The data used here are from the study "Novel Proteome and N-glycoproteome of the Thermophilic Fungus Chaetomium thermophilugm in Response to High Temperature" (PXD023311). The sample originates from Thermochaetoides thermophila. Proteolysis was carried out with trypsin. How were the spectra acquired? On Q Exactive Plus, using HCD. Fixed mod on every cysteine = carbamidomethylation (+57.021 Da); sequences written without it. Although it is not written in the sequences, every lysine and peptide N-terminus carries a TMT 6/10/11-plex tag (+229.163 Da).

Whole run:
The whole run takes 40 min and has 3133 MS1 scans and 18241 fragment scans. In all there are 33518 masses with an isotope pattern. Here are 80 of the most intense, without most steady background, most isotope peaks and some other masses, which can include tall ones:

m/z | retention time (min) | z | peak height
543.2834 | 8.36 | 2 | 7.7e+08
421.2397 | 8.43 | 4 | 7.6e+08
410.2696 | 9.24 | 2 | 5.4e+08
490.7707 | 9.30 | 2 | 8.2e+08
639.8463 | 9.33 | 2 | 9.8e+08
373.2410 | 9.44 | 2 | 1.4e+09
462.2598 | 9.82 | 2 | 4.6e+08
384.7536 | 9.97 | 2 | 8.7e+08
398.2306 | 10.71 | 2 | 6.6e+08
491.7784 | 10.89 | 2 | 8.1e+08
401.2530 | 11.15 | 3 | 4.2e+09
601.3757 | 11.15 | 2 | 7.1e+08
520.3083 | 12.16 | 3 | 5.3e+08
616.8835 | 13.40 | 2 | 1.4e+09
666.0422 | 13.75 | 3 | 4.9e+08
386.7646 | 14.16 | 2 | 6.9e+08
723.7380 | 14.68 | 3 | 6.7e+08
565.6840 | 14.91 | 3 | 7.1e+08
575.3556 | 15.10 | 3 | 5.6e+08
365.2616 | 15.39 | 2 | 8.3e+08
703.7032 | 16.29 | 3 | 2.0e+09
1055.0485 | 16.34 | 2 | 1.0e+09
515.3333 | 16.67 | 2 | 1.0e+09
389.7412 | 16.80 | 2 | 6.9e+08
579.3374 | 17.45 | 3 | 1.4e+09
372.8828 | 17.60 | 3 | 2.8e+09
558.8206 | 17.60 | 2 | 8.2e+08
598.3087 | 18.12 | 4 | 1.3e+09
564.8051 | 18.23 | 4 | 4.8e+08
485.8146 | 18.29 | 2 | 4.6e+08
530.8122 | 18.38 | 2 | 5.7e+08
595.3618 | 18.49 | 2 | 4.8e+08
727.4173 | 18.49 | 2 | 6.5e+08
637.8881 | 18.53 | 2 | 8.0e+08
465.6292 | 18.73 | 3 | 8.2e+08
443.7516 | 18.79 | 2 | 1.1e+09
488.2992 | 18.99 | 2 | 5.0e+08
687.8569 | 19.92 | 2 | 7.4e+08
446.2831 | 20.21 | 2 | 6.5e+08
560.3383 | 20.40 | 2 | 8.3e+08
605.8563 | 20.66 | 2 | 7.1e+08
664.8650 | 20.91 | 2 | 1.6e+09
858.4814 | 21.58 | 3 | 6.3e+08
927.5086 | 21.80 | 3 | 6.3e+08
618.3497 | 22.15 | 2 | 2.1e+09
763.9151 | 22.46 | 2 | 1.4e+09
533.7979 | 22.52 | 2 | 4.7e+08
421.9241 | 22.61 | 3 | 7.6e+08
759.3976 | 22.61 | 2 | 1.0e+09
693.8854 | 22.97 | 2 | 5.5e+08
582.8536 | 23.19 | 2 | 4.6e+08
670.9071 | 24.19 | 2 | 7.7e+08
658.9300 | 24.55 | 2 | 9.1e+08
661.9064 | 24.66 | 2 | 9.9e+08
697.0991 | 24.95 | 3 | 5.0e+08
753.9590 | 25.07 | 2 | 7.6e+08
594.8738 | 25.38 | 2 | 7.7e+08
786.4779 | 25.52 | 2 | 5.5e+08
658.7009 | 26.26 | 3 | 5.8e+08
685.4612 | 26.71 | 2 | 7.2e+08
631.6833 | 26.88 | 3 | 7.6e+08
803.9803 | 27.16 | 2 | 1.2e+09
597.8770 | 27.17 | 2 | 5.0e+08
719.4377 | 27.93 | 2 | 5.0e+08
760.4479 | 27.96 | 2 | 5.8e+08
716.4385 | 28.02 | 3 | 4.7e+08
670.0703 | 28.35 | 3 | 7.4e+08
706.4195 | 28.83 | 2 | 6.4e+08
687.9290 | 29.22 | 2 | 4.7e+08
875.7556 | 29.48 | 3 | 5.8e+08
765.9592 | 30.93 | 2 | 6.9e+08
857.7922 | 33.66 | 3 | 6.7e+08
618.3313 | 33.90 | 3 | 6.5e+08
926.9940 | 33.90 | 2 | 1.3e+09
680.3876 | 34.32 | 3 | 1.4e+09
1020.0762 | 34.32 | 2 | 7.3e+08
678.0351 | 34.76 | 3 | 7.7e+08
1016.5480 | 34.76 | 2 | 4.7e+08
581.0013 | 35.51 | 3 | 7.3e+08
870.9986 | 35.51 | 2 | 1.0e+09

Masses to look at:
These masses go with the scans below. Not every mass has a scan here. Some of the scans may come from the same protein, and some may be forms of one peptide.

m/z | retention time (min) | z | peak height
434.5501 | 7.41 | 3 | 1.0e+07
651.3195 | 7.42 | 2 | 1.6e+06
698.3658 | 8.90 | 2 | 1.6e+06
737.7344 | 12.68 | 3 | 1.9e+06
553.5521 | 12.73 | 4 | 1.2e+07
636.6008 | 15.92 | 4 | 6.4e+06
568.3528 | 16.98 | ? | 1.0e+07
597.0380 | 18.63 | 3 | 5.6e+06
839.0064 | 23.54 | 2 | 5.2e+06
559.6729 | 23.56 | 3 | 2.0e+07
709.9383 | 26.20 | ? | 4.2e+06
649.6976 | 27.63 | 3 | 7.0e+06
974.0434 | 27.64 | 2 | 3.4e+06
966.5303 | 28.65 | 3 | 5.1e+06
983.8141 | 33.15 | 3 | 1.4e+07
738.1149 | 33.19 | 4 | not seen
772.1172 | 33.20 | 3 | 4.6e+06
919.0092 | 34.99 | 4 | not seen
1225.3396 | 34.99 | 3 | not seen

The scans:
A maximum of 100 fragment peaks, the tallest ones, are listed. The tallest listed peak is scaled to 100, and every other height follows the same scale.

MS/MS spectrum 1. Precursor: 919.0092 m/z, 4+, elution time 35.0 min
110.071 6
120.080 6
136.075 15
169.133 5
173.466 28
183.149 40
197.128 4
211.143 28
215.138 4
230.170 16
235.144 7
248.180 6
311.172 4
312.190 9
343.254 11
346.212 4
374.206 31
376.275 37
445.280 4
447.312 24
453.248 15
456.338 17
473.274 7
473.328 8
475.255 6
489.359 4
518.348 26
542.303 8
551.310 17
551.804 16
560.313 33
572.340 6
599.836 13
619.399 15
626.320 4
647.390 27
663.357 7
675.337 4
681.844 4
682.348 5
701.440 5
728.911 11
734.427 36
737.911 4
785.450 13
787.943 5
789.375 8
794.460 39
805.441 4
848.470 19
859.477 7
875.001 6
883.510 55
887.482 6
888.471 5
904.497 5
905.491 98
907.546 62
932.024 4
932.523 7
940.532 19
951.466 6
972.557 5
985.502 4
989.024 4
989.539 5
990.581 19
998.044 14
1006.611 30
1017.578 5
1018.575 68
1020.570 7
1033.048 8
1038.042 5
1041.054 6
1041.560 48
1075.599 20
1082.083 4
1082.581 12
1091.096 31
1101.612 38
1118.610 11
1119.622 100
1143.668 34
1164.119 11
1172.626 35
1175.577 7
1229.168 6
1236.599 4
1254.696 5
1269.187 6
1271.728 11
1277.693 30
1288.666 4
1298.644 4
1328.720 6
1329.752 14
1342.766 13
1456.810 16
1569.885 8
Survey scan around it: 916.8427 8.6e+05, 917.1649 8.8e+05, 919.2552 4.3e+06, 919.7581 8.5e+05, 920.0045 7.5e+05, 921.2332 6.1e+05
Proposed sequence: ILYDNGLTPIYVSDNPVLNAQHVLFEAAK
Assignment confidence: fairly high
Not ruled out: none
Protein: Amidohydrolase-related domain-containing protein (CTHT_0019320, G0S318, Chaetomium thermophilum)
Identified fragments: 110.07 imm. H, 120.08 imm. F, 136.08 imm. Y, 169.13 int PV-CO, 183.15 int PI-CO, 197.13 int PV, 211.14 int PI, 215.14 int LT, 230.17 whole tag, 311.17 int NPV, 312.19 int LTP, 343.25 b1, 374.21 int PIY, 376.28 y1, 447.31 y2, 456.34 b2, 473.27 int PIYV, 475.26 int TPIY, 518.35 y3, 572.34 y8++, 619.40 b3, 647.39 y4, 675.34 int PIYVSD, 728.91 y11++, 734.43 b4, 785.45 y12++, 794.46 y5, 848.47 b5, 875.00 y14-NH3++, 883.51 y14++, 887.48 b6-H2O, 888.47 b6-NH3, 905.49 b6, 907.55 y6, 932.02 y15-NH3++, 932.52 y15-NH3++ 13C, 940.53 y15++, 989.54 y16-NH3++, 990.58 a7, 998.04 y16++, 1006.61 y7, 1018.58 b7, 1033.05 y17-NH3++, 1041.56 y17++, 1082.08 y18-H2O++, 1082.58 y18-NH3++, 1091.10 y18++, 1101.61 b8-H2O, 1119.62 b8, 1143.67 y8, 1164.12 y19-NH3++, 1172.63 y19++, 1229.17 y20++, 1254.70 y9-NH3, 1269.19 y21-NH3++, 1271.73 y9, 1277.69 y21++, 1329.75 b10, 1342.77 y10, 1456.81 y11, 1569.89 y12

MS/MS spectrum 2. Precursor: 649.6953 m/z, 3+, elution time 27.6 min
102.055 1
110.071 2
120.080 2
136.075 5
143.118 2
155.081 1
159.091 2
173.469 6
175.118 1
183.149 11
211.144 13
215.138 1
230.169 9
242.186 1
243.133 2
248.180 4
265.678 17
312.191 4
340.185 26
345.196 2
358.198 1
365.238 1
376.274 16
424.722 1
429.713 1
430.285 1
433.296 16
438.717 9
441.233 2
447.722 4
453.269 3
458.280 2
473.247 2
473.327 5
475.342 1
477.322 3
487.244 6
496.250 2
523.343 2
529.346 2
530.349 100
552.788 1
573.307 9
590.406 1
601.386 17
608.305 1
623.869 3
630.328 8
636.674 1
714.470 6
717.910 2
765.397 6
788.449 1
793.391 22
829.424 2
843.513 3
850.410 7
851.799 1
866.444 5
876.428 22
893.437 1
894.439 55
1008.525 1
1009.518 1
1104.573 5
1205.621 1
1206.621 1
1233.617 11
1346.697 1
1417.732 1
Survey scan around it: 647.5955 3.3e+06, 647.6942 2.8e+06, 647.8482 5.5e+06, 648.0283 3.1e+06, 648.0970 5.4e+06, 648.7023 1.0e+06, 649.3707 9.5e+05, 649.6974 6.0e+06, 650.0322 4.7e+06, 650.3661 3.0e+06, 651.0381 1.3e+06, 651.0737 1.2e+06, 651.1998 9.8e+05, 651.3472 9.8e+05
Proposed sequence: DIDGYTPLELAPGK
Assignment confidence: high
Not ruled out: none
Protein: Putative proteasome regulatory protein (CTHT_0008900, G0S065, Chaetomium thermophilum)
Identified fragments: 102.06 imm. E, 136.08 imm. Y, 155.08 int PG, 183.15 int PL-CO, 211.14 int PL, 215.14 int LE-CO, 230.17 whole tag, 243.13 int LE, 265.68 y3++, 312.19 int TPL, 340.19 int PLE, 345.20 b1, 376.27 y1, 430.29 a2, 433.30 y2, 441.23 int TPLE, 453.27 int PLEL, 458.28 b2, 530.35 y3, 573.31 b3, 601.39 y4, 630.33 b4, 714.47 y5, 765.40 a5, 793.39 b5, 843.51 y6, 866.44 a6, 876.43 b6-H2O, 894.44 b6, 1104.57 b8, 1205.62 a9, 1206.62 a9 13C, 1233.62 b9, 1346.70 b10, 1417.73 b11

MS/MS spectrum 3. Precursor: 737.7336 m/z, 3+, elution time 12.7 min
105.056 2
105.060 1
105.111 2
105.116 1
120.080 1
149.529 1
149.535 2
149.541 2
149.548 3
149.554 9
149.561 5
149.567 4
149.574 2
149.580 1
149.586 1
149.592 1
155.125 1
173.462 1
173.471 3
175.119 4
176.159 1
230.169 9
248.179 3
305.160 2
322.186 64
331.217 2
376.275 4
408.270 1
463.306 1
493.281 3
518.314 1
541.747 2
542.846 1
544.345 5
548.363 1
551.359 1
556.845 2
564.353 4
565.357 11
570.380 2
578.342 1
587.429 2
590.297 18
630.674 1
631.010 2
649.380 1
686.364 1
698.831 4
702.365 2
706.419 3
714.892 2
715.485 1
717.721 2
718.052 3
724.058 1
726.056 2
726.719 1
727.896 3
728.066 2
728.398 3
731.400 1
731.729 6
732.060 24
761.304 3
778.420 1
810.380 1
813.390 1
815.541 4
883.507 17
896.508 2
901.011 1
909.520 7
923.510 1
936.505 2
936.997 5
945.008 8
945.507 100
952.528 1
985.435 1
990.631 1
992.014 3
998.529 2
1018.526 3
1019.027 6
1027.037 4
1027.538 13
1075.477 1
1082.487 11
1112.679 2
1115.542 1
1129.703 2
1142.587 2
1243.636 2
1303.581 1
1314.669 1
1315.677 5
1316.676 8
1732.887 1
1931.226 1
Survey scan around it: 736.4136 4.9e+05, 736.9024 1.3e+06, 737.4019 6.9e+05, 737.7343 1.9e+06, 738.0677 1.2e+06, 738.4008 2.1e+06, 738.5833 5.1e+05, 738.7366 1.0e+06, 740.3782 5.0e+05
Proposed sequence: KVEASRPPYNSSDFR
Assignment confidence: fairly high
Not ruled out: none
Protein: Putative FMN binding protein (CTHT_0022230, G0S418, Chaetomium thermophilum)
Identified fragments: 120.08 imm. F, 175.12 y1, 230.17 whole tag, 305.16 y2-NH3, 322.19 y2, 408.27 b3++, 541.75 y9++, 556.85 b6-NH3++, 565.36 b6++, 587.43 b1, 698.83 y12++, 731.73 parent-H2O+++, 732.06 parent-NH3+++, 815.54 b3, 936.51 b13-H2O++, 937.00 b13-NH3++, 945.51 b13++, 985.44 y8, 1082.49 y9, 1112.68 b6-NH3, 1129.70 b6

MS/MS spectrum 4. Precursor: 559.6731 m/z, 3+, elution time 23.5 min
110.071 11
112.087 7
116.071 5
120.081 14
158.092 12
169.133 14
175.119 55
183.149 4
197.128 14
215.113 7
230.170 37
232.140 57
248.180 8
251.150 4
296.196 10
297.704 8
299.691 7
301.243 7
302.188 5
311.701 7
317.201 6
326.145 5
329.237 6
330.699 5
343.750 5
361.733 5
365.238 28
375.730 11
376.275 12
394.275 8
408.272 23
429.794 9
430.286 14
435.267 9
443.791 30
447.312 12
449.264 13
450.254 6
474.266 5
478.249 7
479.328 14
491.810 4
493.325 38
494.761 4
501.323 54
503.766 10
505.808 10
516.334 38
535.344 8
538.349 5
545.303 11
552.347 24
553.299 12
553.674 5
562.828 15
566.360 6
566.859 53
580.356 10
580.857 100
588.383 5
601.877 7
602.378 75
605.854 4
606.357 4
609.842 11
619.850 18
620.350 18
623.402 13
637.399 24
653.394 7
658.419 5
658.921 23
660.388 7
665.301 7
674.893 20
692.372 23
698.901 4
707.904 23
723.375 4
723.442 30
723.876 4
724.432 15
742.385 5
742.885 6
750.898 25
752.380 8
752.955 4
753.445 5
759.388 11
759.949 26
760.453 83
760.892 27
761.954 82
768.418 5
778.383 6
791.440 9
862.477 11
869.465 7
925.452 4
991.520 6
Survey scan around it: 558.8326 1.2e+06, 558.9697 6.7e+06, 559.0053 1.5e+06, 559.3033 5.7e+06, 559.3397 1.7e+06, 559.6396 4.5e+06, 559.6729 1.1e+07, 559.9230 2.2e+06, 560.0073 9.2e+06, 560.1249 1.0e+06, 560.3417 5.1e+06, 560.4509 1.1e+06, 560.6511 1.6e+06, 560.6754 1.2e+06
Proposed sequence: VKEAVFAIEGR
Assignment confidence: high
Not ruled out: none
Protein: Putative FMN binding protein (CTHT_0022230, G0S418, Chaetomium thermophilum)
Identified fragments: 112.09 imm. R-NH3, 120.08 imm. F, 158.09 y1-NH3, 175.12 y1, 215.11 y2-NH3, 230.17 whole tag, 232.14 y2, 301.24 a1, 329.24 b1, 343.75 b2++, 408.27 b3++, 443.79 b4++, 474.27 y4, 493.33 b5++, 545.30 y5, 553.67 parent-H2O+++, 566.86 b6++, 602.38 b7++, 658.92 b8++, 674.89 y10++, 692.37 y6, 723.44 b9++, 791.44 y7, 862.48 y8, 991.52 y9

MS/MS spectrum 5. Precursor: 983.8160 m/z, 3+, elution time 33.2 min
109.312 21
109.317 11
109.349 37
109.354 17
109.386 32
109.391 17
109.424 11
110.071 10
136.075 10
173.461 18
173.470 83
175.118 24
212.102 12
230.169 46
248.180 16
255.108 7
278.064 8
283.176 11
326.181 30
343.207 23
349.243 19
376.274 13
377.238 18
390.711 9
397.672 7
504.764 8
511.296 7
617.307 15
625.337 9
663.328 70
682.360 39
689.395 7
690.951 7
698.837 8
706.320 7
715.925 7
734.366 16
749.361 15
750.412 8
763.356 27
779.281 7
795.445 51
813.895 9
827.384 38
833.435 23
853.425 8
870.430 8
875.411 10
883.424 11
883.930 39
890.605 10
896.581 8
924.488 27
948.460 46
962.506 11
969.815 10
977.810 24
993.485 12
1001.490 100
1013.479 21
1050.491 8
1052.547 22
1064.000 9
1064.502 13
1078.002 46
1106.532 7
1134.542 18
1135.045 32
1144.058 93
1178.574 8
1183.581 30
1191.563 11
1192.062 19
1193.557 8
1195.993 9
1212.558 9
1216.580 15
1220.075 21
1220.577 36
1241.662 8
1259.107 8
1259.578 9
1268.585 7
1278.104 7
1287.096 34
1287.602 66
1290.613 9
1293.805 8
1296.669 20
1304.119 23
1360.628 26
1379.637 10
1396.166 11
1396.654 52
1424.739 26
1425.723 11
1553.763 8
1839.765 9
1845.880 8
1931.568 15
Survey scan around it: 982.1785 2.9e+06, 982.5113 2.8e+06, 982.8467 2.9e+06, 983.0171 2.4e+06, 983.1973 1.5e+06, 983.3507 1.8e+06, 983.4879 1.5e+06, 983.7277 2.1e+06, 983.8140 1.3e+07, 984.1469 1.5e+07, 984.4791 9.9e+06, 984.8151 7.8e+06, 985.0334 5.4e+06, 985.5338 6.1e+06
Proposed sequence: FGGGDAVDREYEQLMQELGGGPAPAR
Assignment confidence: high
Not ruled out: none
Protein: Branchpoint-bridging protein (CTHT_0068240, G0SH06, Chaetomium thermophilum)
Identified fragments: 136.08 imm. Y, 175.12 y1, 212.10 int GGP, 230.17 whole tag, 326.18 y3-NH3, 343.21 y3, 349.24 a1, 377.24 b1, 511.30 y5, 617.31 b10++, 625.34 y7, 663.33 b5, 682.36 y8, 698.84 b11++, 734.37 b6, 763.36 b12++, 795.45 y9, 827.38 b13++, 833.44 b7, 875.41 b14-NH3++, 883.93 b14++, 924.49 y10, 948.46 b8, 977.81 parent-H2O+++, 1001.49 y18++, 1013.48 b16++, 1050.49 y19-NH3++, 1052.55 y11, 1078.00 b17++, 1134.54 b18++, 1135.05 y21-H2O++, 1144.06 y21++, 1183.58 y12, 1191.56 b20++, 1192.06 b20++ 13C, 1216.58 b10-NH3, 1220.08 b21++, 1220.58 b21++ 13C, 1268.59 b22++, 1278.10 y25-H2O++, 1287.10 y25++, 1287.60 y25++ 13C, 1296.67 y13, 1304.12 b23++, 1379.64 b11-NH3, 1396.65 b11, 1424.74 y14, 1553.76 y15, 1845.88 y17

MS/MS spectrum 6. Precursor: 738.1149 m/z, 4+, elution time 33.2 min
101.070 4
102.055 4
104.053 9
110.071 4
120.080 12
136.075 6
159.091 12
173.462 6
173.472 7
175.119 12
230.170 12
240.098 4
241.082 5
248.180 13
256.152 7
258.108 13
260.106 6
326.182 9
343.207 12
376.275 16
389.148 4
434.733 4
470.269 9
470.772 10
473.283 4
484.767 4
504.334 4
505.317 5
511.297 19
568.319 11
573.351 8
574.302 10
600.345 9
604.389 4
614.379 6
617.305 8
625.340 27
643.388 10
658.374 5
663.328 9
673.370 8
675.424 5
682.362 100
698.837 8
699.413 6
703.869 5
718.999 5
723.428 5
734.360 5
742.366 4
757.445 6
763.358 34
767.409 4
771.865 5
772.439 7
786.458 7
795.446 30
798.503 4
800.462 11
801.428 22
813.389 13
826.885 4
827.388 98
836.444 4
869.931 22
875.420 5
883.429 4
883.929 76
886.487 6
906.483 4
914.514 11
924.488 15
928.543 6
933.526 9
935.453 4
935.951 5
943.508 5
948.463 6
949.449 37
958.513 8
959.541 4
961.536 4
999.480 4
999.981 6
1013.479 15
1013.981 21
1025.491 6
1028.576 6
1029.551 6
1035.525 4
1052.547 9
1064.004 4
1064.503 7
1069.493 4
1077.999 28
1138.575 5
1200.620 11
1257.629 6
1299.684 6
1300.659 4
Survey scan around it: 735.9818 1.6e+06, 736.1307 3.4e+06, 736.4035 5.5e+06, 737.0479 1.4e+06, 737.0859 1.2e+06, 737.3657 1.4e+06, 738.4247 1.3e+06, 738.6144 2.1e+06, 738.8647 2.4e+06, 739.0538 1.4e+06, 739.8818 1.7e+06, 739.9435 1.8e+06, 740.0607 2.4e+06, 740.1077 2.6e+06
Same neutral mass as scan 5, at another charge and at about the same time. Shared peaks include that scan's y1, y3, y5, y7, y8, y9, y10 and y11.
Proposed sequence: FGGGDAVDREYEQLMQELGGGPAPAR
Assignment confidence: high
Not ruled out: none
Protein: Branchpoint-bridging protein (CTHT_0068240, G0SH06, Chaetomium thermophilum)
Identified fragments: 101.07 imm. Q, 102.06 imm. E, 104.05 imm. M, 120.08 imm. F, 136.08 imm. Y, 175.12 y1, 230.17 whole tag, 240.10 int EQ-H2O, 256.15 y5++, 258.11 int EQ, 260.11 int MQ, 326.18 y3-NH3, 343.21 y3, 389.15 int MQE, 511.30 y5, 568.32 y6, 617.31 b10++, 625.34 y7, 663.33 b5, 682.36 y8, 698.84 b11++, 703.87 y14-H2O++, 734.36 b6, 763.36 b12++, 795.45 y9, 827.39 b13++, 875.42 b14-NH3++, 883.93 b14++, 906.48 y10-H2O, 924.49 y10, 948.46 b8, 949.45 b15++, 1013.48 b16++, 1013.98 b16++ 13C, 1035.53 y11-NH3, 1052.55 y11, 1069.49 b17-NH3++, 1078.00 b17++

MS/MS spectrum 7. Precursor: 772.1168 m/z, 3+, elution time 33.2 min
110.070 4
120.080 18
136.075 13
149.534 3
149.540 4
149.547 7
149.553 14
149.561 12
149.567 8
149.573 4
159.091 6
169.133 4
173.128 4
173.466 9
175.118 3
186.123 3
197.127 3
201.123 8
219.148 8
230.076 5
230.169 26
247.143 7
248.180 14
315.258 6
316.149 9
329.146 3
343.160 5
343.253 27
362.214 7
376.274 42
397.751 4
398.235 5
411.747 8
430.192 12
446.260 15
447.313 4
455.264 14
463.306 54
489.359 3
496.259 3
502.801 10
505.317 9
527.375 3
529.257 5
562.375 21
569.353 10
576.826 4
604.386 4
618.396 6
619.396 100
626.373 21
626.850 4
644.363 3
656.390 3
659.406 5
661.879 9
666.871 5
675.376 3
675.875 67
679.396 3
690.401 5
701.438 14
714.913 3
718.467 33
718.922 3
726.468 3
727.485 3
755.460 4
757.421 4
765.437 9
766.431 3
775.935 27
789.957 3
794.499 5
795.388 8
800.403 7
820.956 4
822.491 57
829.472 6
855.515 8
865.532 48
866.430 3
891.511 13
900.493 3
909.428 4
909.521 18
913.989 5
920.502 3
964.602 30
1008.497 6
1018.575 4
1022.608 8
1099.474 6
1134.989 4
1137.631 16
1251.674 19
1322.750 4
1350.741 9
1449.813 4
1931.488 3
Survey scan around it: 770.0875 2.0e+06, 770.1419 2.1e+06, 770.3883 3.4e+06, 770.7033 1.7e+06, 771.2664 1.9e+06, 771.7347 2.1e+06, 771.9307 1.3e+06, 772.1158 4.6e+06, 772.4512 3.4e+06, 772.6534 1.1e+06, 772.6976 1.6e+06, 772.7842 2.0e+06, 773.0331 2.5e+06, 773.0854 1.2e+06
Proposed sequence: IPEGPVSLDNVVFVGVSK
Assignment confidence: high
Not ruled out: none
Protein: Amidohydrolase-related domain-containing protein (CTHT_0019320, G0S318, Chaetomium thermophilum)
Identified fragments: 120.08 imm. F, 169.13 int PV-CO, 173.13 int SL-CO, 197.13 int PV, 201.12 int SL, 219.15 int VF-CO, 230.08 int DN, 230.17 whole tag, 247.14 int VF, 315.26 a1, 316.15 int SLD, 329.15 int DNV, 343.16 int LDN, 343.25 b1, 376.27 y1, 430.19 int SLDN, 463.31 y2, 562.38 y3, 569.35 b3, 619.40 y4, 626.37 b4, 701.44 y5-NH3, 718.47 y5, 794.50 a6, 822.49 b6, 865.53 y6, 891.51 b7-H2O, 909.52 b7, 964.60 y7, 1022.61 b8, 1137.63 b9, 1251.67 b10, 1322.75 a11, 1350.74 b11, 1449.81 b12

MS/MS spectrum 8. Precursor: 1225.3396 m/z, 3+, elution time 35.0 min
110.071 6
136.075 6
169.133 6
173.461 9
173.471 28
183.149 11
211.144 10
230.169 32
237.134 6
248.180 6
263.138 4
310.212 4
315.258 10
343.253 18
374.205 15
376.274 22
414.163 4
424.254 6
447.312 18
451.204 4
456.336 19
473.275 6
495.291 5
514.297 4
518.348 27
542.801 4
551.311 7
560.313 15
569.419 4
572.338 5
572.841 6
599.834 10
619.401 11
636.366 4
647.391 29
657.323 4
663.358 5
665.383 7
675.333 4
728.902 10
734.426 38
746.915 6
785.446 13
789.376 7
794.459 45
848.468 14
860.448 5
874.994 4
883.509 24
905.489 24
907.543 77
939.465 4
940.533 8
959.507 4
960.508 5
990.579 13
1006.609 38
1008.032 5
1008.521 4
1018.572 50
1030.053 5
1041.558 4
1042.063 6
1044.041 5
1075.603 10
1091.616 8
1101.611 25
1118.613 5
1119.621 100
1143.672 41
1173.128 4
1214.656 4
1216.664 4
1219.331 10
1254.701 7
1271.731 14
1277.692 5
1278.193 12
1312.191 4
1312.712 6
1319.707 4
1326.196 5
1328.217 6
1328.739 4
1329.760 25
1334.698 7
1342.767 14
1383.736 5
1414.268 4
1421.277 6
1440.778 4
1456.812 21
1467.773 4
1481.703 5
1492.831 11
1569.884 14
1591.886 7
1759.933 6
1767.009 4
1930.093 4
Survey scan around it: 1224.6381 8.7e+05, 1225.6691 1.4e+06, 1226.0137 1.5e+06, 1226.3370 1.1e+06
Proposed sequence: ILYDNGLTPIYVSDNPVLNAQHVLFEAAK at M+1
Assignment confidence: high
Not ruled out: none
Protein: Amidohydrolase-related domain-containing protein (CTHT_0019320, G0S318, Chaetomium thermophilum)
Identified fragments: 110.07 imm. H, 136.08 imm. Y, 183.15 int PI-CO, 211.14 int PI, 230.17 whole tag, 237.13 int HV, 263.14 int YV, 310.21 int PVL, 315.26 a1, 343.25 b1, 374.21 int PIY, 376.27 y1, 414.16 int SDNP, 424.25 int NPVL, 447.31 y2, 451.20 int NAQH, 456.34 b2, 473.28 int PIYV, 495.29 y7-NH3++, 518.35 y3, 572.34 y8++, 572.84 y8++ 13C, 619.40 b3, 636.37 y9++, 647.39 y4, 675.33 int PIYVSD, 728.90 y11++, 734.43 b4, 785.45 y12++, 794.46 y5, 848.47 b5, 874.99 y14-NH3++, 883.51 y14++, 905.49 b6, 907.54 y6, 940.53 y15++, 990.58 a7, 1006.61 y7, 1018.57 b7, 1041.56 y17++, 1042.06 y17++ 13C, 1101.61 b8-H2O, 1119.62 b8, 1143.67 y8, 1216.66 b9, 1219.33 parent-NH3+++, 1254.70 y9-NH3, 1271.73 y9, 1277.69 y21++, 1278.19 y21++ 13C, 1319.71 y22-NH3++, 1328.22 y22++, 1329.76 b10, 1342.77 y10, 1383.74 b23++, 1456.81 y11, 1492.83 b11, 1569.88 y12, 1591.89 b12

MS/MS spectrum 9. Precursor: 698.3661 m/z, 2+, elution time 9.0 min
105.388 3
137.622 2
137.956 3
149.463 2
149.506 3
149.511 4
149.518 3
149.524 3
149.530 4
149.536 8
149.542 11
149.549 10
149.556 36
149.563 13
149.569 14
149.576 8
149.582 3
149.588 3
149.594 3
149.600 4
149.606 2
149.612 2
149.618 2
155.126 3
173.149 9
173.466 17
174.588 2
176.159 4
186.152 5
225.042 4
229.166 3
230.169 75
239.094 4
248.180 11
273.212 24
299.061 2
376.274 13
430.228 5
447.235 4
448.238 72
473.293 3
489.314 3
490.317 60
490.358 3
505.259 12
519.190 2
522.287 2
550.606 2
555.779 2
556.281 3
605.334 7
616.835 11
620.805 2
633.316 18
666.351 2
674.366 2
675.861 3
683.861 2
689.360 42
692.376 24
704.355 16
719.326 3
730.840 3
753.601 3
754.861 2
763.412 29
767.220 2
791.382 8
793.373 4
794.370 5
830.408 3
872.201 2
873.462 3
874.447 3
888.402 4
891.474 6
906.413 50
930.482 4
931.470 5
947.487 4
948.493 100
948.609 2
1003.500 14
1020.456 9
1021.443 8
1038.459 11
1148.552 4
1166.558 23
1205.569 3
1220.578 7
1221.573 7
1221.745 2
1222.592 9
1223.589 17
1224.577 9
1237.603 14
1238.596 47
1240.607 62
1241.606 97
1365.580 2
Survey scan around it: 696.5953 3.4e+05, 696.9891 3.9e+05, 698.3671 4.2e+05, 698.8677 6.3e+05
Proposed sequence: W[Dioxidation]GQASDNK
Assignment confidence: fairly high
Not ruled out: none
Protein: Branchpoint-bridging protein (CTHT_0068240, G0SH06, Chaetomium thermophilum)
Identified fragments: 230.17 whole tag, 376.27 y1, 448.24 b1, 473.29 y2-NH3, 490.32 y2, 505.26 b2, 633.32 b3, 674.37 y4-H2O, 689.36 parent-H2O++, 692.38 y4, 704.36 b4, 763.41 y5, 791.38 b5, 873.46 y6-H2O, 874.45 y6-NH3, 888.40 b6-H2O, 891.47 y6, 906.41 b6, 930.48 y7-H2O, 931.47 y7-NH3, 948.49 y7, 1020.46 b7

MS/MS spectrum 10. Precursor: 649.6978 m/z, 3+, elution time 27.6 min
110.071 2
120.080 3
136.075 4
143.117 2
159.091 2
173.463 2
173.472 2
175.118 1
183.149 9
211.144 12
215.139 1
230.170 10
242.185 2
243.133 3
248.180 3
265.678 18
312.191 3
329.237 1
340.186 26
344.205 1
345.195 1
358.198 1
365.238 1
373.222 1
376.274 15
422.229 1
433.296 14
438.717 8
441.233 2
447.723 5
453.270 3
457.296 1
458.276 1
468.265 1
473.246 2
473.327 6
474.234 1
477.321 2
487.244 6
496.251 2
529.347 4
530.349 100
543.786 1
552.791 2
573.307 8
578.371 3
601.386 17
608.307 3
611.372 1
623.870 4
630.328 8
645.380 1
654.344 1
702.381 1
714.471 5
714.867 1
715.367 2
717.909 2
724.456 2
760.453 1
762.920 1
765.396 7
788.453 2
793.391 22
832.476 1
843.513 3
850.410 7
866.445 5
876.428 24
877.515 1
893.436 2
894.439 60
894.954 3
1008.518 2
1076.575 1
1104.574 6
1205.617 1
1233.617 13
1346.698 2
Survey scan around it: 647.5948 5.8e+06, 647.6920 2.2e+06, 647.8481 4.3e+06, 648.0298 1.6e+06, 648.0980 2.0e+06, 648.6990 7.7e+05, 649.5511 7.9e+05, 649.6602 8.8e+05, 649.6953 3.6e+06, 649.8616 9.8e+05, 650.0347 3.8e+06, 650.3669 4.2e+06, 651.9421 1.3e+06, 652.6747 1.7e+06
Same precursor as scan 2 and at about the same time. Shared peaks include scan 2's b10, y1, y2, y3, y3++, y4, y5 and y6.
Proposed sequence: DIDGYTPLELAPGK
Assignment confidence: high
Not ruled out: none
Protein: Putative proteasome regulatory protein (CTHT_0008900, G0S065, Chaetomium thermophilum)
Identified fragments: 136.08 imm. Y, 183.15 int PL-CO, 211.14 int PL, 215.14 int LE-CO, 230.17 whole tag, 243.13 int LE, 265.68 y3++, 312.19 int TPL, 340.19 int PLE, 345.20 b1, 376.27 y1, 433.30 y2, 441.23 int TPLE, 453.27 int PLEL, 458.28 b2, 530.35 y3, 573.31 b3, 601.39 y4, 630.33 b4, 714.47 y5, 765.40 a5, 793.39 b5, 843.51 y6, 866.45 a6, 876.43 b6-H2O, 894.44 b6, 1076.58 a8, 1104.57 b8, 1205.62 a9, 1233.62 b9, 1346.70 b10

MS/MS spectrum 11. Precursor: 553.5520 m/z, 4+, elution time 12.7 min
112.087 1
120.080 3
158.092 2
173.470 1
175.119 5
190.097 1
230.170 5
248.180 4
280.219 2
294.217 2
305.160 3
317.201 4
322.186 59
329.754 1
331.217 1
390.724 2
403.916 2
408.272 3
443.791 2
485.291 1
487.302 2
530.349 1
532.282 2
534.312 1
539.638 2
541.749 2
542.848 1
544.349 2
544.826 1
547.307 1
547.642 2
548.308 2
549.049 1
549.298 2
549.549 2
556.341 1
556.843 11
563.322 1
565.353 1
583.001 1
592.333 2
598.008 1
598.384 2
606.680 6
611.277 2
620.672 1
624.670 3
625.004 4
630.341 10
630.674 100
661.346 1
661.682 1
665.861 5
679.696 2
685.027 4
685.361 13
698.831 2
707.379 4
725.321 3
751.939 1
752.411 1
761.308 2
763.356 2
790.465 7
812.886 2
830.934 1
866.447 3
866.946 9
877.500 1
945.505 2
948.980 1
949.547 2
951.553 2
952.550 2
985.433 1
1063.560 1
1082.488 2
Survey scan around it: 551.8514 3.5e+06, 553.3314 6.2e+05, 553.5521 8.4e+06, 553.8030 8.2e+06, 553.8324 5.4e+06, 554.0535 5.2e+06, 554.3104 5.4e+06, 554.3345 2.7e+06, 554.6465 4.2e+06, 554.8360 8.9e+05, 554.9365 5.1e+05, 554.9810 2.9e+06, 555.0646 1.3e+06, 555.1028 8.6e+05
The same neutral mass as scan 3, at another charge and at about the same time. Recurring here: scan 3's b6++, b13++, y1, y2, y8, y9, y9++ and y12++.
Proposed sequence: KVEASRPPYNSSDFR
Assignment confidence: high
Not ruled out: none
Protein: Putative FMN binding protein (CTHT_0022230, G0S418, Chaetomium thermophilum)
Identified fragments: 112.09 imm. R-NH3, 120.08 imm. F, 158.09 y1-NH3, 175.12 y1, 230.17 whole tag, 294.22 b1++, 305.16 y2-NH3, 322.19 y2, 408.27 b3++, 443.79 b4++, 487.30 b5++, 534.31 b10+++, 541.75 y9++, 549.05 parent-H2O++++, 549.30 parent-NH3++++, 549.55 parent-NH3++++ 13C, 556.84 b6-NH3++, 563.32 b11+++, 565.35 b6++, 592.33 b12+++, 611.28 y5, 630.67 b13+++, 679.70 b14+++, 698.83 y12++, 725.32 y6, 763.36 y13++, 812.89 y14++, 945.51 b13++, 985.43 y8, 1082.49 y9

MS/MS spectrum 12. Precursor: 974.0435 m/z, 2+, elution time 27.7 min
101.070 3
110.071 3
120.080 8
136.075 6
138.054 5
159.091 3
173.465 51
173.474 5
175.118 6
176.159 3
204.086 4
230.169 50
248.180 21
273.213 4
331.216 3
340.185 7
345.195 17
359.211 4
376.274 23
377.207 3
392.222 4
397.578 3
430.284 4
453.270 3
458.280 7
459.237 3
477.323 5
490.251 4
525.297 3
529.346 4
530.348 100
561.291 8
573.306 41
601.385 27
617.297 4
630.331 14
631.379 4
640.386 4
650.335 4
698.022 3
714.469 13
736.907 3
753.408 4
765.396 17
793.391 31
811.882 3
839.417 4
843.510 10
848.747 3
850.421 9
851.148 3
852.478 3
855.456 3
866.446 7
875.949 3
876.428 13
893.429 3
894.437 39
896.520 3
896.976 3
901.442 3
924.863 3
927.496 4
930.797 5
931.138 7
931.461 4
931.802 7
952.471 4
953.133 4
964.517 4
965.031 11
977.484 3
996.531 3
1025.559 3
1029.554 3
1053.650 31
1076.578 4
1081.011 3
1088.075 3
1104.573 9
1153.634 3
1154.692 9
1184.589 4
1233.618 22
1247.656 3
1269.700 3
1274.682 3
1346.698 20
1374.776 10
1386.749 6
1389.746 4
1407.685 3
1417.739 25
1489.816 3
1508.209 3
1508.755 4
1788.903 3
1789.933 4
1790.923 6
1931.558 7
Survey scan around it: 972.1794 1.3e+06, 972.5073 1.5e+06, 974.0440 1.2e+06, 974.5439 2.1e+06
Same neutral mass as scan 10, in a different charge state and at about the same time. Shared peaks include that scan's b8, b9, b10, y1, y3, y4, y5 and y6.
Proposed sequence: DIDGYTPLELAPGK
Assignment confidence: high
Not ruled out: none
Protein: Putative proteasome regulatory protein (CTHT_0008900, G0S065, Chaetomium thermophilum)
Identified fragments: 136.08 imm. Y, 230.17 whole tag, 340.19 int PLE, 345.20 b1, 376.27 y1, 430.28 a2, 453.27 int PLEL, 458.28 b2, 530.35 y3, 573.31 b3, 601.39 y4, 630.33 b4, 714.47 y5, 765.40 a5, 793.39 b5, 843.51 y6, 866.45 a6, 876.43 b6-H2O, 894.44 b6, 965.03 parent-H2O++, 1053.65 y8, 1076.58 a8, 1104.57 b8, 1154.69 y9, 1233.62 b9, 1346.70 b10, 1374.78 y11, 1389.75 a11, 1417.74 b11, 1489.82 y12

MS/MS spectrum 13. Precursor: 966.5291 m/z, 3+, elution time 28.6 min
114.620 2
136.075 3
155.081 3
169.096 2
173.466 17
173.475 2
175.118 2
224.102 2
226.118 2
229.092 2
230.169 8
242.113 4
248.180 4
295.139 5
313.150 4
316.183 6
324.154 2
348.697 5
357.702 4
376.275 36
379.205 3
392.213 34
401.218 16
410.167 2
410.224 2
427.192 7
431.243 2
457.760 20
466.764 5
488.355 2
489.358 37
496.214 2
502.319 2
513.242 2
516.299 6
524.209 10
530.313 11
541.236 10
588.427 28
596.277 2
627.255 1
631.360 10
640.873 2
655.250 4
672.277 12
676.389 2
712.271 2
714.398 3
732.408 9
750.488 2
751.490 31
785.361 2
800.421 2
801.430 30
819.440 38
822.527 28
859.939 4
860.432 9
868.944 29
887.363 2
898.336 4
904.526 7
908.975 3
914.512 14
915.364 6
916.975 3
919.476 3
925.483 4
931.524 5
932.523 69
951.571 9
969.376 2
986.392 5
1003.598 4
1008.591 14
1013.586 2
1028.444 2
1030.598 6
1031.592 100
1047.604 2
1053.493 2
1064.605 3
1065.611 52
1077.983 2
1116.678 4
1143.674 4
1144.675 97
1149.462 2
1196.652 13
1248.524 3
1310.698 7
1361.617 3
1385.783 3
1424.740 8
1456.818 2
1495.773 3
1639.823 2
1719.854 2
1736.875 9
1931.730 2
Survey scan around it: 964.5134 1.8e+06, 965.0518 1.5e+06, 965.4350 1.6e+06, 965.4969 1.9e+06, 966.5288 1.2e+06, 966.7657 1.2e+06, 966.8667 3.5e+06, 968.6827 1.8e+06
Proposed sequence: SGGVTTSLVLP[Oxidation]GSANNMGGEAYVIK at M+1
Assignment confidence: fairly high
Not ruled out: none
Protein: Amidohydrolase-related domain-containing protein (CTHT_0019320, G0S318, Chaetomium thermophilum)
Identified fragments: 136.08 imm. Y, 229.09 int NN, 230.17 whole tag, 376.28 y1, 431.24 b3, 489.36 y2, 502.32 a4, 530.31 b4, 588.43 y3, 631.36 b5, 714.40 b6-H2O, 732.41 b6, 751.49 y4, 801.43 b7-H2O, 819.44 b7, 822.53 y5, 904.53 a8, 914.51 b8-H2O, 932.52 b8, 951.57 y6, 1003.60 a9, 1008.59 y7, 1013.59 b9-H2O, 1031.59 b9, 1047.60 y8-H2O, 1065.61 y8, 1116.68 a10, 1144.68 b10, 1196.65 y9, 1310.70 y10, 1424.74 y11, 1495.77 y12, 1639.82 y14

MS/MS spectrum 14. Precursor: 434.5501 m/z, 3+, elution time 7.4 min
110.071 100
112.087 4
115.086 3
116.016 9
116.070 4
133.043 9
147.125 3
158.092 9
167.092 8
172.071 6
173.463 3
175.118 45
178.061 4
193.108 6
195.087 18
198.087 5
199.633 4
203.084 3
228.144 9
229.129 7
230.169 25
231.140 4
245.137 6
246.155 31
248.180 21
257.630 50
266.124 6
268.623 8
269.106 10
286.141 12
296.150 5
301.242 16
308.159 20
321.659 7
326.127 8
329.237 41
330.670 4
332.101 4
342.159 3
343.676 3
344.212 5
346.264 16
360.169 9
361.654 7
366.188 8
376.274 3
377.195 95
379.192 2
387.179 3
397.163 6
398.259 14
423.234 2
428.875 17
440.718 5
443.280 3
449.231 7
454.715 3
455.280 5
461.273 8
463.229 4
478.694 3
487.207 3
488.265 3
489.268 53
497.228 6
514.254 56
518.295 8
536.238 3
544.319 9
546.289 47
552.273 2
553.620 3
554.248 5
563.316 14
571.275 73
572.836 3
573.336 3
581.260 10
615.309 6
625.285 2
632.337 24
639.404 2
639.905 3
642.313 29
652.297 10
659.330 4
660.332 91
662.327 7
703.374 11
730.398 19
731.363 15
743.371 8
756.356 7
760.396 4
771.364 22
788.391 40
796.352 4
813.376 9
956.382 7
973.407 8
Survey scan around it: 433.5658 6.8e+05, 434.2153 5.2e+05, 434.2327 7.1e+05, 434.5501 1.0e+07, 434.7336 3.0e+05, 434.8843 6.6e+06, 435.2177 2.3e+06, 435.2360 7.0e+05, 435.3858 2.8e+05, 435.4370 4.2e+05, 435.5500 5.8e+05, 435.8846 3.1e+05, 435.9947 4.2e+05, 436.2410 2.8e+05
Proposed sequence: VCGNAGHMAR
Assignment confidence: high
Not ruled out: none
Protein: Branchpoint-bridging protein (CTHT_0068240, G0SH06, Chaetomium thermophilum)
Identified fragments: 110.07 imm. H, 112.09 imm. R-NH3, 133.04 imm. C(cam), 158.09 y1-NH3, 167.09 int GH-CO, 172.07 int GN, 175.12 y1, 195.09 int GH, 203.08 int MA, 228.14 y2-H2O, 229.13 y2-NH3, 230.17 whole tag, 246.16 y2, 257.63 y4++, 266.12 int AGH, 269.11 int HM, 286.14 y5++, 301.24 a1, 321.66 y6++, 326.13 int GHM, 329.24 b1, 332.10 int CGN, 360.17 y3-NH3, 377.20 y3, 397.16 int AGHM, 428.88 parent-NH3+++, 454.72 b7-NH3++, 461.27 a2, 463.23 b7++, 478.69 y9-NH3++, 487.21 y9++, 489.27 b2, 497.23 y4-NH3, 514.25 y4, 518.30 a3, 546.29 b3, 554.25 y5-NH3, 571.28 y5, 625.29 y6-NH3, 632.34 a4, 642.31 y6, 660.33 b4, 703.37 a5, 731.36 b5, 756.36 y7, 760.40 a6, 771.36 b6-NH3, 788.39 b6, 796.35 y8-NH3, 813.38 y8, 956.38 y9-NH3, 973.41 y9

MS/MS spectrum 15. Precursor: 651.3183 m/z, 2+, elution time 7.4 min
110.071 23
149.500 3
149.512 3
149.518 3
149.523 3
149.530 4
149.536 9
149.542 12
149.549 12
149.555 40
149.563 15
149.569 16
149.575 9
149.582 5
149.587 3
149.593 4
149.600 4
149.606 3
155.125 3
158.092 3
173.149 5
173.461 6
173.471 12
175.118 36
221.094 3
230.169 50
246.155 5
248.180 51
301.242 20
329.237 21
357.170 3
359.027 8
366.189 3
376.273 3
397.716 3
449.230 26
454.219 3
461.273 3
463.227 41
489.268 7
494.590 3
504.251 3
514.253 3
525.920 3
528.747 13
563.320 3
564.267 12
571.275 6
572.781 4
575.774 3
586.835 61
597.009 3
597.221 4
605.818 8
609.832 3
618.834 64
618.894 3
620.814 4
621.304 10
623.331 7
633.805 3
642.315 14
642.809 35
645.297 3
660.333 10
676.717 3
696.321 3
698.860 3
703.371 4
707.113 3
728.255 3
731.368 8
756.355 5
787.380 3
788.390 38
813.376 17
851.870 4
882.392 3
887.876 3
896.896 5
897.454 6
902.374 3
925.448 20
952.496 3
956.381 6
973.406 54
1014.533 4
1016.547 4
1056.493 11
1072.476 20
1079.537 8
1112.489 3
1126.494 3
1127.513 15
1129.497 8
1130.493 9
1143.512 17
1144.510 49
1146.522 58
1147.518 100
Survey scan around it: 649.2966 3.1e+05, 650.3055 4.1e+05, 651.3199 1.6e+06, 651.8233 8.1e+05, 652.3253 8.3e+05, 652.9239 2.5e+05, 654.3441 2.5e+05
Same neutral mass as scan 14, at another charge and at about the same time. The peaks in common include that scan's y1, y2, y4, y5, y6, y7, y8 and y9.
Proposed sequence: VCGNAGHMAR
Assignment confidence: fairly high
Not ruled out: none
Protein: Branchpoint-bridging protein (CTHT_0068240, G0SH06, Chaetomium thermophilum)
Identified fragments: 110.07 imm. H, 158.09 y1-NH3, 175.12 y1, 230.17 whole tag, 246.16 y2, 301.24 a1, 329.24 b1, 454.22 b7-H2O++, 461.27 a2, 463.23 b7++, 489.27 b2, 514.25 y4, 528.75 b8++, 564.27 b9++, 571.28 y5, 642.32 y6, 642.81 parent-NH3++, 660.33 b4, 703.37 a5, 731.37 b5, 756.36 y7, 788.39 b6, 813.38 y8, 897.45 a7, 925.45 b7, 956.38 y9-NH3, 973.41 y9, 1056.49 b8

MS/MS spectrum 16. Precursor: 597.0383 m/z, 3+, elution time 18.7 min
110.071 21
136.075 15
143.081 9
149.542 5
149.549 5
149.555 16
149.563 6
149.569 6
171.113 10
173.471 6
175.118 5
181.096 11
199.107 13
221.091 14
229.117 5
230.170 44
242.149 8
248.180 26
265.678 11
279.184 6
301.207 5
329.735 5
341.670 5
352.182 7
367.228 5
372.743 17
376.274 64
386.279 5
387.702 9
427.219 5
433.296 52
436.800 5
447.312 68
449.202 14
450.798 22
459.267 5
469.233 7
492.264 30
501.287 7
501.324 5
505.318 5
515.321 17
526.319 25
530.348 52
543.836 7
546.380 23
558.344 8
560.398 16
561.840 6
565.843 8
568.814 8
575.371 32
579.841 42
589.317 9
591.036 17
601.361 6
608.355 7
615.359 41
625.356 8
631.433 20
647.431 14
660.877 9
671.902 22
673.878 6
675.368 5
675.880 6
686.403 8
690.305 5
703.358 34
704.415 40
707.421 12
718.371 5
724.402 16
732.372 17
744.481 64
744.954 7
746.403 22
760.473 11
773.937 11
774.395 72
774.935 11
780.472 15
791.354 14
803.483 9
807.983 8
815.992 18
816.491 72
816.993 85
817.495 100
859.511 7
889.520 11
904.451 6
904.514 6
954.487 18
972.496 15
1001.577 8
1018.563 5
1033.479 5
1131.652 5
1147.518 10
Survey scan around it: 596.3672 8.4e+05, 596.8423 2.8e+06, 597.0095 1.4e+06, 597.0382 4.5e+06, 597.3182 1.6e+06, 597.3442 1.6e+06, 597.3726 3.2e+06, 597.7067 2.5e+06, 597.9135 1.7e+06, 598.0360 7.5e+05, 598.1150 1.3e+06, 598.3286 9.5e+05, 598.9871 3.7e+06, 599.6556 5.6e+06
Proposed sequence: AKLEEEALAK
Assignment confidence: high
Not ruled out: none
Protein: Vacuolar protein sorting-associated protein 35 (CTHT_0035730, G0S709, Chaetomium thermophilum)
Identified fragments: 230.17 whole tag, 301.21 b1, 329.74 b2++, 376.27 y1, 386.28 b3++, 447.31 y2, 450.80 b4++, 515.32 b5++, 560.40 y3, 579.84 b6++, 591.04 parent-H2O+++, 615.36 b7++, 631.43 y4, 671.90 b8++, 707.42 b9++, 744.95 y9++, 760.47 y5, 889.52 y6, 1018.56 y7, 1131.65 y8
Apparently also in the isolation window: DAGGCTLENIPGK [z=3] - 433.30 y2, 530.35 y3, 690.31 b5, 791.35 b6, 1033.48 b8, 1147.52 b9

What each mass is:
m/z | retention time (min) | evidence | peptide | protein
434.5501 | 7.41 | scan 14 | VCGNAGHMAR | Branchpoint-bridging protein (G0SH06)
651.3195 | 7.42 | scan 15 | VCGNAGHMAR | Branchpoint-bridging protein (G0SH06)
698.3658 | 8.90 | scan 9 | W[Dioxidation]GQASDNK | Branchpoint-bridging protein (G0SH06)
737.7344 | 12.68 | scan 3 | KVEASRPPYNSSDFR | Putative FMN binding protein (G0S418)
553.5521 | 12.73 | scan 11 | KVEASRPPYNSSDFR | Putative FMN binding protein (G0S418)
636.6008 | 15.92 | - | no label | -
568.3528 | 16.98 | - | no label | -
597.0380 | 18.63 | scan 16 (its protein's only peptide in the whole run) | AKLEEEALAK | Vacuolar protein sorting-associated protein 35 (G0S709) (rests on one peptide)
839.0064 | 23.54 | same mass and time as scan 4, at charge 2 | VKEAVFAIEGR | Putative FMN binding protein (G0S418)
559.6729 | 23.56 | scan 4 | VKEAVFAIEGR | Putative FMN binding protein (G0S418)
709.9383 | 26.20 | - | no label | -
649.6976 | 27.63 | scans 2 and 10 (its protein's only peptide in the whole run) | DIDGYTPLELAPGK | Putative proteasome regulatory protein (G0S065) (rests on one peptide)
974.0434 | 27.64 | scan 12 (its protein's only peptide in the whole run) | DIDGYTPLELAPGK | Putative proteasome regulatory protein (G0S065) (rests on one peptide)
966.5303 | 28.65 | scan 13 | SGGVTTSLVLP[Oxidation]GSANNMGGEAYVIK at M+1 | Amidohydrolase-related domain-containing protein (G0S318)
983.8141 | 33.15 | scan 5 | FGGGDAVDREYEQLMQELGGGPAPAR | Branchpoint-bridging protein (G0SH06)
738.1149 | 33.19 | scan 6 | FGGGDAVDREYEQLMQELGGGPAPAR | Branchpoint-bridging protein (G0SH06)
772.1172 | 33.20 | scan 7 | IPEGPVSLDNVVFVGVSK | Amidohydrolase-related domain-containing protein (G0S318)
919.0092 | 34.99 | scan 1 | ILYDNGLTPIYVSDNPVLNAQHVLFEAAK | Amidohydrolase-related domain-containing protein (G0S318)
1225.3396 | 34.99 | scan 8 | ILYDNGLTPIYVSDNPVLNAQHVLFEAAK at M+1 | Amidohydrolase-related domain-containing protein (G0S318)

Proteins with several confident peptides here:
- Scans 1, 7, 8 and 13: 3 peptides of Amidohydrolase-related domain-containing protein (CTHT_0019320, G0S318, Chaetomium thermophilum). These scans cover residues 240-264, 465-493 and 581-598 of its 984 residues.
- Scans 3, 4 and 11: 2 peptides of Putative FMN binding protein (CTHT_0022230, G0S418, Chaetomium thermophilum). These scans cover residues 23-37 and 214-224 of its 317 residues.
- Scans 5, 6, 9, 14 and 15: 3 peptides of Branchpoint-bridging protein (CTHT_0068240, G0SH06, Chaetomium thermophilum). These scans cover residues 70-77, 333-342 and 364-389 of its 591 residues.